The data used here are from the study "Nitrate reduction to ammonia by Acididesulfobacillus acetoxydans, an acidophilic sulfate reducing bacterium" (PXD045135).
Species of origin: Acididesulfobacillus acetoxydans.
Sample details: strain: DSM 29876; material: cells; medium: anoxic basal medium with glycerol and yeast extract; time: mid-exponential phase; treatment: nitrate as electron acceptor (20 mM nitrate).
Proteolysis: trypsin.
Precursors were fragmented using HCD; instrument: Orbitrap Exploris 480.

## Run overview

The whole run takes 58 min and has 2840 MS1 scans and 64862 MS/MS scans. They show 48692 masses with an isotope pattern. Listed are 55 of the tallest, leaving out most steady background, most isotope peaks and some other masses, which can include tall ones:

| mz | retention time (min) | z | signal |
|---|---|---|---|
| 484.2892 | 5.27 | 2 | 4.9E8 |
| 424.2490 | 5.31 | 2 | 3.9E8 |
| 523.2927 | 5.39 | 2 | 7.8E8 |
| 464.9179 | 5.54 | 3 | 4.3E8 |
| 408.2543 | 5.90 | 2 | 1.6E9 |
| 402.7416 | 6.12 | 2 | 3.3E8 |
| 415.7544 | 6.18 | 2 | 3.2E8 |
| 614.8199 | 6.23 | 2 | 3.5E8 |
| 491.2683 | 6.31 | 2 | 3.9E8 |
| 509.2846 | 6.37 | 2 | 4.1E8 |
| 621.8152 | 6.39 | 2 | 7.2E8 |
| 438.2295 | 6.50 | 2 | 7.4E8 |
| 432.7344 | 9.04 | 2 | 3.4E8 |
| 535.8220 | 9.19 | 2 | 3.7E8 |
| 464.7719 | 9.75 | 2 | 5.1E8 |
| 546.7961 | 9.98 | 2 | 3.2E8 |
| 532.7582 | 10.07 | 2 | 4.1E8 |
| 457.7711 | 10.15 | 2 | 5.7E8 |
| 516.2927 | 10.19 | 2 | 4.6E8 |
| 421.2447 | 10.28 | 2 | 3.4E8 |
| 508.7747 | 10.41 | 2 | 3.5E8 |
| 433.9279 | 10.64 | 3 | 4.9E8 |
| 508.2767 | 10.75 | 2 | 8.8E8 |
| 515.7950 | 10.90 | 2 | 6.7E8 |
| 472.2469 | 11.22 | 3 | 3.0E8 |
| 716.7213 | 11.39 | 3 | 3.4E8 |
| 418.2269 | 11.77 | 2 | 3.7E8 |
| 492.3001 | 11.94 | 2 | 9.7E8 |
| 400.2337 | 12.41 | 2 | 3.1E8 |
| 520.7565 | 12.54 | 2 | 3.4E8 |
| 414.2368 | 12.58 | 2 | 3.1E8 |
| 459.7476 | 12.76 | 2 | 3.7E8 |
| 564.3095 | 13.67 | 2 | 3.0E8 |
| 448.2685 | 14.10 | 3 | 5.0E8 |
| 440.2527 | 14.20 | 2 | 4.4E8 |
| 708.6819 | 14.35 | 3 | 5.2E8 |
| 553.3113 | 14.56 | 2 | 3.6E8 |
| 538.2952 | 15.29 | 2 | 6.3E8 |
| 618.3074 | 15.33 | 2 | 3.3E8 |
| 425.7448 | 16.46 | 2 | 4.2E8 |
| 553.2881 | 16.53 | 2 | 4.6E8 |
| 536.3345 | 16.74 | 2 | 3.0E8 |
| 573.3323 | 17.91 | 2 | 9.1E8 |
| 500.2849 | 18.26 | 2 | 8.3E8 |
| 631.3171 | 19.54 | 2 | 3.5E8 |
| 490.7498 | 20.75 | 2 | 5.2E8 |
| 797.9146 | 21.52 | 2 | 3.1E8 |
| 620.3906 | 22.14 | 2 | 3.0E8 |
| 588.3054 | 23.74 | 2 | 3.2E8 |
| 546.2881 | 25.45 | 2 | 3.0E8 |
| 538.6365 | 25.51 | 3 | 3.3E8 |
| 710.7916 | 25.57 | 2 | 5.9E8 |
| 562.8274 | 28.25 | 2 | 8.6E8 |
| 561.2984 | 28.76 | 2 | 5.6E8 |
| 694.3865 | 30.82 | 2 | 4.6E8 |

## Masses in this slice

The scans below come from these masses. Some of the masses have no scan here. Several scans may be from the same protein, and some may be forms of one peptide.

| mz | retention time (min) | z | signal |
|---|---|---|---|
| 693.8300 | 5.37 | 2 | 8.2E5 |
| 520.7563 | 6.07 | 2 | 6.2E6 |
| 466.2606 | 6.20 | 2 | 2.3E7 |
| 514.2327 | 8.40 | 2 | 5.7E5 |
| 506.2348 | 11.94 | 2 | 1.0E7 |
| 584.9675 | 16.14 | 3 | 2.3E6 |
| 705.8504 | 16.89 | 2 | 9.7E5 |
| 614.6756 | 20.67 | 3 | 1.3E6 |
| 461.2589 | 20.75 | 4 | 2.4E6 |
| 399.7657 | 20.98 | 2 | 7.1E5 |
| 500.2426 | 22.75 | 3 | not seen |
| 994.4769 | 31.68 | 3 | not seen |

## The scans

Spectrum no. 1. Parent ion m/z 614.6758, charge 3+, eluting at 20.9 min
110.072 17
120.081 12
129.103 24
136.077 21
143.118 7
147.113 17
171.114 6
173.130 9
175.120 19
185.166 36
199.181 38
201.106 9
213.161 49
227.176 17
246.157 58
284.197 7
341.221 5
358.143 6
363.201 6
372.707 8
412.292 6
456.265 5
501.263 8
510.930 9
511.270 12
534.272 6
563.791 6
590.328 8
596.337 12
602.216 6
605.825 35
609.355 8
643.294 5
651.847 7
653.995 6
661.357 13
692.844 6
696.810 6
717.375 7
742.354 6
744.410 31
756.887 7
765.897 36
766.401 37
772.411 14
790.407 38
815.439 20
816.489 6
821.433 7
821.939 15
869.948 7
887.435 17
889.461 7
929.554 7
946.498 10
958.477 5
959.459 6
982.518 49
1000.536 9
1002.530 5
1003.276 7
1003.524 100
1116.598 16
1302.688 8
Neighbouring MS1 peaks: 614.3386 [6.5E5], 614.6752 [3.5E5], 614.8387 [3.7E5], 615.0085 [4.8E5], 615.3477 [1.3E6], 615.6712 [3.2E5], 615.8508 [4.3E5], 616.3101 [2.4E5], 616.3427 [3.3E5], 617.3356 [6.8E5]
Labelled peaks:
ion	m/z
y1 +K	147.11
y7	816.49
y11	1302.69
y11++	651.85
y12++ +M	717.38
y13++ +P	765.90
y13+++	510.93
y14++ +V	815.44
b2 +VL	213.16
y1-H2O	129.10
y13-H2O++	756.89
a2	185.17
y13++ isotope	766.40
Possible peptides:
1. VLVPMEDEIEIKNGKK | 90%
Source protein: Transcription termination/antitermination protein NusG (nusG, A0A8S0W1Y4)

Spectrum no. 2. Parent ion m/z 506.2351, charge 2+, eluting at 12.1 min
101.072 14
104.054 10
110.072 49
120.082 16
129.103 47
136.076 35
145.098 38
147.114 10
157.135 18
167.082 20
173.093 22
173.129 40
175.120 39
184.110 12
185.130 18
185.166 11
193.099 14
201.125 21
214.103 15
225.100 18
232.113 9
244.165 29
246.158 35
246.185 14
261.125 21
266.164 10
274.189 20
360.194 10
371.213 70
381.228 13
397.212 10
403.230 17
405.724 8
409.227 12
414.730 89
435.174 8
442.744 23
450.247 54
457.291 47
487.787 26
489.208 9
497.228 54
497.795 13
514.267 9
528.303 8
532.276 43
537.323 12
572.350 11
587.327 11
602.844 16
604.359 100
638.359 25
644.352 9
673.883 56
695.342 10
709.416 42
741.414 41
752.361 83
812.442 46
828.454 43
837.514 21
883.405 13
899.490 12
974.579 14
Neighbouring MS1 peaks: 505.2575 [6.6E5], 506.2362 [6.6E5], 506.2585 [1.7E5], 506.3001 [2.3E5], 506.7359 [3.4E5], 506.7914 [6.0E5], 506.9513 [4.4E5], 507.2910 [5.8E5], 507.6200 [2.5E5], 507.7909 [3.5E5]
Labelled peaks:
ion	m/z
y1 +R	175.12
y2 +V	274.19
y3 +E	403.23
y4 +E	532.28
y5 +Y	695.34
y6 +G	752.36
y7 +M	883.41
y4-H2O	514.27
a1	101.07
a2	232.11
precursor-H2O++	497.23
M immonium	104.05
Y immonium	136.08
Possible peptides:
1. QMGYEEVR | 99%
Source protein: Transcription termination/antitermination protein NusG (nusG, A0A8S0W1Y4)

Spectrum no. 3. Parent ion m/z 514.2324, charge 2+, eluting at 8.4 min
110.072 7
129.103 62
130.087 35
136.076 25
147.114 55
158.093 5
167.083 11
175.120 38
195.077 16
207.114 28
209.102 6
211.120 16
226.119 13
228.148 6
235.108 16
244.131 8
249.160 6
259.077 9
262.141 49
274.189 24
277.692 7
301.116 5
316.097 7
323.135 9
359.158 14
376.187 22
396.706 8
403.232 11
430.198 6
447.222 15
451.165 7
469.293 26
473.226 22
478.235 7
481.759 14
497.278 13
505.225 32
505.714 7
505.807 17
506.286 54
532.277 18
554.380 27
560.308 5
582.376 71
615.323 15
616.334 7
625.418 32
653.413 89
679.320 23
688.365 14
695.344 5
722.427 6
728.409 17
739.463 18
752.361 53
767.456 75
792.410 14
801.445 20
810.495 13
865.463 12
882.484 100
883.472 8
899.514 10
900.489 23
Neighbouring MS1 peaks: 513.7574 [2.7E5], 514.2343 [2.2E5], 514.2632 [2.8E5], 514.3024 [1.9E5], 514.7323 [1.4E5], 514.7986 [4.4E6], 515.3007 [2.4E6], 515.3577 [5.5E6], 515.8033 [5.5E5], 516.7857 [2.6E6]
Relative to scan 2, the neutral mass is about 15.99 Da heavier. The peaks in common include scan 2's y1, y2, y3, y4, y5 and y6.
Labelled peaks:
ion	m/z
y1 +R	175.12
y2 +V	274.19
y3 +E	403.23
y4 +E	532.28
y5 +Y	695.34
y6 +G	752.36
y1-NH3	158.09
b2-NH3	259.08
b3-NH3	316.10
precursor-H2O++	505.23
precursor-NH3++	505.71
Y immonium	136.08
Possible peptides:
1. QM[Oxidation]GYEEVR | 99%
Source protein: Transcription termination/antitermination protein NusG (nusG, A0A8S0W1Y4)
Likely also present: ARLGALANDK [z=2] - y1 147.11, b2 228.15, y2 262.14, y3 376.19, y4 447.22, b5 469.29, y5 560.31, b6 582.38, b7 653.41, y7 688.37, b8 767.46, b9 882.48

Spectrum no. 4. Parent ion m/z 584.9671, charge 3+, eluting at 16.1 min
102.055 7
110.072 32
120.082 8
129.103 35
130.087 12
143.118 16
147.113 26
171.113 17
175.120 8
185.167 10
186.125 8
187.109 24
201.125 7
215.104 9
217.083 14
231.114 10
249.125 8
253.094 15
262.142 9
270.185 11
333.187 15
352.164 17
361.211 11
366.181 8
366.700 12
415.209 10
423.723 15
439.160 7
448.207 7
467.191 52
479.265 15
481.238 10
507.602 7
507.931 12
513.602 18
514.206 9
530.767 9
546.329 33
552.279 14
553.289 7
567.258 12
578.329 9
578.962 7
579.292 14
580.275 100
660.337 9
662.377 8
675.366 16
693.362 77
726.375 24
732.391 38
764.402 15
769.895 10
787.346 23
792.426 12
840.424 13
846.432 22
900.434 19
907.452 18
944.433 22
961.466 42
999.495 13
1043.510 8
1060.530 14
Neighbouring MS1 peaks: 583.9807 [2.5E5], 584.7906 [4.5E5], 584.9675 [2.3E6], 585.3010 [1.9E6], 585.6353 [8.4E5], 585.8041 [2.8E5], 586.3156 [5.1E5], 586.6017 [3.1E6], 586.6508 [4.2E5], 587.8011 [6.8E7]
Labelled peaks:
ion	m/z
y1 +K	147.11
y2 +D	262.14
y3 +V	361.21
y5 +GK	546.33
y6 +E	675.37
y7 +G	732.39
y7++	366.70
y8 +N	846.43
y8++	423.72
y9 +D	961.47
y9++	481.24
y10 +V	1060.53
y10++	530.77
y14++	769.90
y14+++	513.60
b2 +DV	215.10
b3 +H	352.16
b4 +D	467.19
b5 +I	580.28
b6 +I	693.36
b7 +V	792.43
b8 +D	907.45
y1-H2O	129.10
y1-NH3	130.09
y8-NH3++	415.21
y9-NH3	944.43
y10-NH3	1043.51
a2	187.11
a5	552.28
precursor-H2O+++	578.96
precursor-NH3+++	579.29
int(GK)	186.13
int(HD)	253.09
int(HDI)	366.18
int(HDII)	479.27
E immonium	102.06
H immonium	110.07
Possible peptides:
1. DVHDIIVDNGEGKVDK | 99%
Source protein: 5-dehydro-4-deoxy-D-glucuronate isomerase (DEACI_0487, A0A8S0WRE0)

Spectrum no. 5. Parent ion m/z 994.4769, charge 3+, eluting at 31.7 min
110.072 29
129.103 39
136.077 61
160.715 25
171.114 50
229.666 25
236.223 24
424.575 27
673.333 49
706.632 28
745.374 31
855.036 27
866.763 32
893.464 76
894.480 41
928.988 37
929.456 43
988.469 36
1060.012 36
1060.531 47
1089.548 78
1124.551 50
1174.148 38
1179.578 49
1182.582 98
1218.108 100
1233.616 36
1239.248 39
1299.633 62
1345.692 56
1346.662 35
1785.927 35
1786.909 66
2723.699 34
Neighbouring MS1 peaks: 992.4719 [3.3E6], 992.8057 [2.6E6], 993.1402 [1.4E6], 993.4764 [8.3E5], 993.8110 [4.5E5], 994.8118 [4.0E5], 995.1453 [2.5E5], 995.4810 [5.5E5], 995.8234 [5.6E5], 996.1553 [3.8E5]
Labelled peaks:
ion	m/z
y11	1345.69
y11++	673.33
y15	1785.93
y15++	893.46
y16++ +A	928.99
y18++ +MM	1060.01
b2 +AV	171.11
y1-H2O	129.10
y21-NH3++	1179.58
precursor-H2O+++	988.47
H immonium	110.07
Y immonium	136.08
Possible peptides:
1. AVESGYQGAMMAPTEILAEQHYQSLEK | 60%
2. something unlisted | 40%
Source protein: ATP-dependent DNA helicase RecG (DEACI_0849, A0A8S0WHJ0), if the peptide is right

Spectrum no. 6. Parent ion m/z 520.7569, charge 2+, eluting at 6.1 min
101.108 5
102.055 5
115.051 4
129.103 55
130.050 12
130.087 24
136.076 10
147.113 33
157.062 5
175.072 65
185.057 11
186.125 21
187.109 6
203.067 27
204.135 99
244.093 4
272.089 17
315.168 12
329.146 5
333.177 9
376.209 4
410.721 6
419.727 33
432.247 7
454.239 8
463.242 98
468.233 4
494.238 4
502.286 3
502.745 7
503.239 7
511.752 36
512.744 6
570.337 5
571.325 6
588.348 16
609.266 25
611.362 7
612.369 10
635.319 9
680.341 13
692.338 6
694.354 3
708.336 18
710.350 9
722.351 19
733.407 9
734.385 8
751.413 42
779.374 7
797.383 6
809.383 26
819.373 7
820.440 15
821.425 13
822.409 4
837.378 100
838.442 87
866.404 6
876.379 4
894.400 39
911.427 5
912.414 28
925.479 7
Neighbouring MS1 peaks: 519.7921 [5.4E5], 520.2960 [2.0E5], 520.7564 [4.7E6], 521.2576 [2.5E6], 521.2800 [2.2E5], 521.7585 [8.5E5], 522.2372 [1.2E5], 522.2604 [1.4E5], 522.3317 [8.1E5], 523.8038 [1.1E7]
Labelled peaks:
ion	m/z
y1 +K	147.11
y2 +G	204.14
y3 +E	333.18
y4 +V	432.25
y5 +R	588.35
y6 +Y	751.41
y6++	376.21
y7 +S	838.44
y7++	419.73
y8 +S	925.48
y8++	463.24
b2 +DS	203.07
b5 +SYR	609.27
b6 +V	708.34
b7 +E	837.38
b8 +G	894.40
y1-H2O	129.10
y1-NH3	130.09
y2-H2O	186.13
y2-NH3	187.11
y3-H2O	315.17
y5-H2O	570.34
y5-NH3	571.33
y6-H2O	733.41
y6-NH3	734.39
y7-H2O	820.44
y7-NH3	821.43
y7-H2O++	410.72
y8-H2O++	454.24
b2-H2O	185.06
b3-H2O	272.09
b7-H2O	819.37
a2	175.07
a6	680.34
a7	809.38
a8	866.40
precursor-H2O++	511.75
int(SSYR)	494.24
K immonium	101.11
E immonium	102.06
Y immonium	136.08
Possible peptides:
1. DSSYRVEGK | 99%
Source protein: 5-dehydro-4-deoxy-D-glucuronate isomerase (DEACI_0487, A0A8S0WRE0)

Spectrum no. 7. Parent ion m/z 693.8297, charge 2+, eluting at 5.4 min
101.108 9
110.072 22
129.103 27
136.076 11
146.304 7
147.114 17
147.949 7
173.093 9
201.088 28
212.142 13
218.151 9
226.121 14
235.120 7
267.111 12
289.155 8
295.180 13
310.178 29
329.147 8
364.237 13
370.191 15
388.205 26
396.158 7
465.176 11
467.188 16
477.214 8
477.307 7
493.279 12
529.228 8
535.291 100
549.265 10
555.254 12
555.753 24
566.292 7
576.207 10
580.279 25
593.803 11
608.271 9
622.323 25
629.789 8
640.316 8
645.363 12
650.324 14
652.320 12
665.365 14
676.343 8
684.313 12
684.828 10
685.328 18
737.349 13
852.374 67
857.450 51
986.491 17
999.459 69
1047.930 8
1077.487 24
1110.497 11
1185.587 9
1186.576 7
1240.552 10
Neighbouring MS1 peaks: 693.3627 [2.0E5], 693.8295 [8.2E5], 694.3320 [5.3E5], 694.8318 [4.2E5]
Labelled peaks:
ion	m/z
y1 +K	147.11
y2 +Y	310.18
y4 +PQ	535.29
y5 +D	650.32
y8 +PHD	999.46
y10++ +MQ	629.79
b3 +KMQ	388.21
b5 +PH	622.32
b6 +D	737.35
b7 +D	852.37
b9 +PQ	1077.49
b10 +Y	1240.55
y1-H2O	129.10
y9-NH3	1110.50
y9-H2O++	555.25
y9-NH3++	555.75
b3-H2O	370.19
a1	101.11
precursor-H2O++	684.83
precursor-NH3++	685.33
int(QP)	226.12
int(PH)	235.12
int(PHDD)	465.18
H immonium	110.07
Y immonium	136.08
Possible peptides:
1. KMQPHDDPQYK | 99%
Source protein: 5-dehydro-4-deoxy-D-glucuronate isomerase (DEACI_0487, A0A8S0WRE0)

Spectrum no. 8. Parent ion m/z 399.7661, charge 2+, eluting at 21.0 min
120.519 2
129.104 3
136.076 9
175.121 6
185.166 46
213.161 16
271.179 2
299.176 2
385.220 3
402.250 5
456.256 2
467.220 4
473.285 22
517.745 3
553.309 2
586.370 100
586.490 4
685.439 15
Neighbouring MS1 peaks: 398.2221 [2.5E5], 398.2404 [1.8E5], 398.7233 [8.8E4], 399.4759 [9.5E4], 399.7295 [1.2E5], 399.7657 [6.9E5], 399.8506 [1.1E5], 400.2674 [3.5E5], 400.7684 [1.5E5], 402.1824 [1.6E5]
Labelled peaks:
ion	m/z
y1 +R	175.12
y3 +NL	402.25
y4 +A	473.29
y5 +L	586.37
y6 +V	685.44
b2 +LV	213.16
y2-NH3	271.18
y3-NH3	385.22
y4-NH3	456.26
a2	185.17
Possible peptides:
1. LVLANLR | 99%
Source protein: ATP-dependent DNA helicase RecG (DEACI_0849, A0A8S0WHJ0)

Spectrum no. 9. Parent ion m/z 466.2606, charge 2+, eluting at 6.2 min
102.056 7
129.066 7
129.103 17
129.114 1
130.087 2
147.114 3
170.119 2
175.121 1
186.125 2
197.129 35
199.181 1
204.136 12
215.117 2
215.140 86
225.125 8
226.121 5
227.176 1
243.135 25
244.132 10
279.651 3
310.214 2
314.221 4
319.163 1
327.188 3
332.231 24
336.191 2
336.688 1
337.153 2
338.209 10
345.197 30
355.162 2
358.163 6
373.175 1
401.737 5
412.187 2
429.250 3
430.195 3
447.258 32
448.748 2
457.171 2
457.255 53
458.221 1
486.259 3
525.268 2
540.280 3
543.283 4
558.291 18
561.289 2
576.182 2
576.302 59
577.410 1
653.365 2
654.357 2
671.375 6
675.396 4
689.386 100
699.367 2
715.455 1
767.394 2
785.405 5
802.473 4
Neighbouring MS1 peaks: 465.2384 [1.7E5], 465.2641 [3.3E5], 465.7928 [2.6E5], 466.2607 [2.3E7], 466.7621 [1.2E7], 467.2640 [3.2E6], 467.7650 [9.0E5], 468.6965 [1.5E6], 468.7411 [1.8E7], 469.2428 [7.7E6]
Labelled peaks:
ion	m/z
y1 +K	147.11
y2 +G	204.14
y3 +K	332.23
y4 +D	447.26
y5 +E	576.30
y6 +L	689.39
y6++	345.20
y7 +I	802.47
y7++	401.74
b2 +EI	243.14
b7	785.41
y1-H2O	129.10
y1-NH3	130.09
y2-H2O	186.13
y3-H2O	314.22
y4-H2O	429.25
y5-H2O	558.29
y5-H2O++	279.65
y6-H2O	671.38
y6-H2O++	336.19
b2-H2O	225.13
b3-H2O	338.21
b7-H2O	767.39
a1	102.06
a2	215.14
precursor-H2O++	457.26
int(IL-CO)	199.18
int(IL)	227.18
int(DK)	244.13
int(EDK-H2O)	355.16
int(LED)	358.16
int(EDK)	373.18
int(EDKG)	430.20
int(LEDK)	486.26
Possible peptides:
1. EILEDKGK | 99%
Source protein: Transcription termination/antitermination protein NusG (nusG, A0A8S0W1Y4)

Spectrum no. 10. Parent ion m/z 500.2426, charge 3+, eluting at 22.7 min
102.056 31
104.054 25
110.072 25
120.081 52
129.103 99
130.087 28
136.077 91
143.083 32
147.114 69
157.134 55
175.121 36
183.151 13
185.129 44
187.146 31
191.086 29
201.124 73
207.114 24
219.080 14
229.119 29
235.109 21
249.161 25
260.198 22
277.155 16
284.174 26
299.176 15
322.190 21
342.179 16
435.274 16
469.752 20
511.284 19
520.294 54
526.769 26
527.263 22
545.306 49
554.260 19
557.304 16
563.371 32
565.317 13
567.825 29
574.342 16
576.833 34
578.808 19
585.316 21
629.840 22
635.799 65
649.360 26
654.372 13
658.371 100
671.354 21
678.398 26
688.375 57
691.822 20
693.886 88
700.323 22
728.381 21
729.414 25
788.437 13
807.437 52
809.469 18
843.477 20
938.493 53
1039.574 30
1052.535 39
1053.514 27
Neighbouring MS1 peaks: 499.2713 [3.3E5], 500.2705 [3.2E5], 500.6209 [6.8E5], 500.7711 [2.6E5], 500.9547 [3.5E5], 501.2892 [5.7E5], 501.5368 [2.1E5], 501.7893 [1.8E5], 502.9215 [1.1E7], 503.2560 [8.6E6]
Labelled peaks:
ion	m/z
y1 +R	175.12
y2 +F	322.19
y3 +I	435.27
y4 +K	563.37
y5 +D	678.40
y6 +E	807.44
y7 +M	938.49
y7++	469.75
y8 +N	1052.54
y8++	526.77
y10++ +SM	635.80
y11++ +E	700.32
b2 +VE	229.12
y11-NH3++	691.82
a2	201.12
E immonium	102.06
M immonium	104.05
F immonium	120.08
Possible peptides:
1. VESMNMEDKIFR | 99%
Source protein: Transcription termination/antitermination protein NusG (nusG, A0A8S0W1Y4)

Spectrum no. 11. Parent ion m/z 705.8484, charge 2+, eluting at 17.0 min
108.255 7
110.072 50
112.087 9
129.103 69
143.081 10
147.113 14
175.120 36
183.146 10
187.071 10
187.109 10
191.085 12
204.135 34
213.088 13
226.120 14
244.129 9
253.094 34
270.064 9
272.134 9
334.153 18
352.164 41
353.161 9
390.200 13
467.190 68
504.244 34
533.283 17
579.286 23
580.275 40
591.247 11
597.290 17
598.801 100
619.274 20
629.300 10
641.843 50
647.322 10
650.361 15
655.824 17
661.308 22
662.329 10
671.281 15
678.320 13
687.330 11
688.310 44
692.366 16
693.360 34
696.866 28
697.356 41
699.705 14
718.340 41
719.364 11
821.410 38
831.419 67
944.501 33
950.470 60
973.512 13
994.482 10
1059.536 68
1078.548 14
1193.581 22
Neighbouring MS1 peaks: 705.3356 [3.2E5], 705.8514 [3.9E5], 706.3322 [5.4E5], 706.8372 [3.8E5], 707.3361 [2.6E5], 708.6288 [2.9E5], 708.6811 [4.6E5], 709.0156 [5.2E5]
Compared with scan 4, the neutral mass is about 342.20 Da lighter. Shared peaks include that scan's b3, b4, b5, b6 and y1. Shifted by that mass: that scan's y5 to 204.14 (y2 here), y7 to 390.20 (y4 here), y8 to 504.24 (y5 here), y9 to 619.27 (y6 here), y10 to 718.34 (y7 here).
Labelled peaks:
ion	m/z
y1 +K	147.11
y2 +G	204.14
y4 +GE	390.20
y5 +N	504.24
y6 +D	619.27
y7 +V	718.34
y8 +I	831.42
y9 +I	944.50
y10 +D	1059.54
y11++ +H	598.80
b3 +DVH	352.16
b4 +D	467.19
b5 +I	580.28
b6 +I	693.36
y1-H2O	129.10
b3-H2O	334.15
a2	187.11
int(GE)	187.07
int(HD)	253.09
H immonium	110.07
Possible peptides:
1. DVHDIIVDNGEGK | 99%
Source protein: 5-dehydro-4-deoxy-D-glucuronate isomerase (DEACI_0487, A0A8S0WRE0)

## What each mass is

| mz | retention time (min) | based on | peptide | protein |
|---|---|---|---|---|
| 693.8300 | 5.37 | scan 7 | KMQPHDDPQYK | 5-dehydro-4-deoxy-D-glucuronate isomerase (A0A8S0WRE0) |
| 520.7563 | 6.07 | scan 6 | DSSYRVEGK | 5-dehydro-4-deoxy-D-glucuronate isomerase (A0A8S0WRE0) |
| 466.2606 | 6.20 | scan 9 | EILEDKGK | nusG |
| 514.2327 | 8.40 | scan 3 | QM[Oxidation]GYEEVR | nusG |
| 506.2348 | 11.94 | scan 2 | QMGYEEVR | nusG |
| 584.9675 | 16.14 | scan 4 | DVHDIIVDNGEGKVDK | 5-dehydro-4-deoxy-D-glucuronate isomerase (A0A8S0WRE0) |
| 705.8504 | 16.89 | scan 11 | DVHDIIVDNGEGK | 5-dehydro-4-deoxy-D-glucuronate isomerase (A0A8S0WRE0) |
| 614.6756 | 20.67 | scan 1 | VLVPMEDEIEIKNGKK | nusG |
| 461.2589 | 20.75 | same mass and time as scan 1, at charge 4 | VLVPMEDEIEIKNGKK | nusG |
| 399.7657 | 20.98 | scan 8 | LVLANLR | ATP-dependent DNA helicase RecG (A0A8S0WHJ0) |
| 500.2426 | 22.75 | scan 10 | VESMNMEDKIFR | nusG |
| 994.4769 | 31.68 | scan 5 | AVESGYQGAMMAPTEILAEQHYQSLEK (uncertain) | ATP-dependent DNA helicase RecG (A0A8S0WHJ0), if the peptide is right |

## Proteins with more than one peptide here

- Scans 1, 2, 3, 9 and 10: 4 peptides of Transcription termination/antitermination protein NusG (nusG, A0A8S0W1Y4). These scans cover residues 26-53, 109-116 and 143-150 of its 175 residues.
- Scans 4, 6, 7 and 11: 4 peptides of 5-dehydro-4-deoxy-D-glucuronate isomerase (DEACI_0487, A0A8S0WRE0). These scans cover residues 87-95, 135-150 and 250-260 of its 267 residues.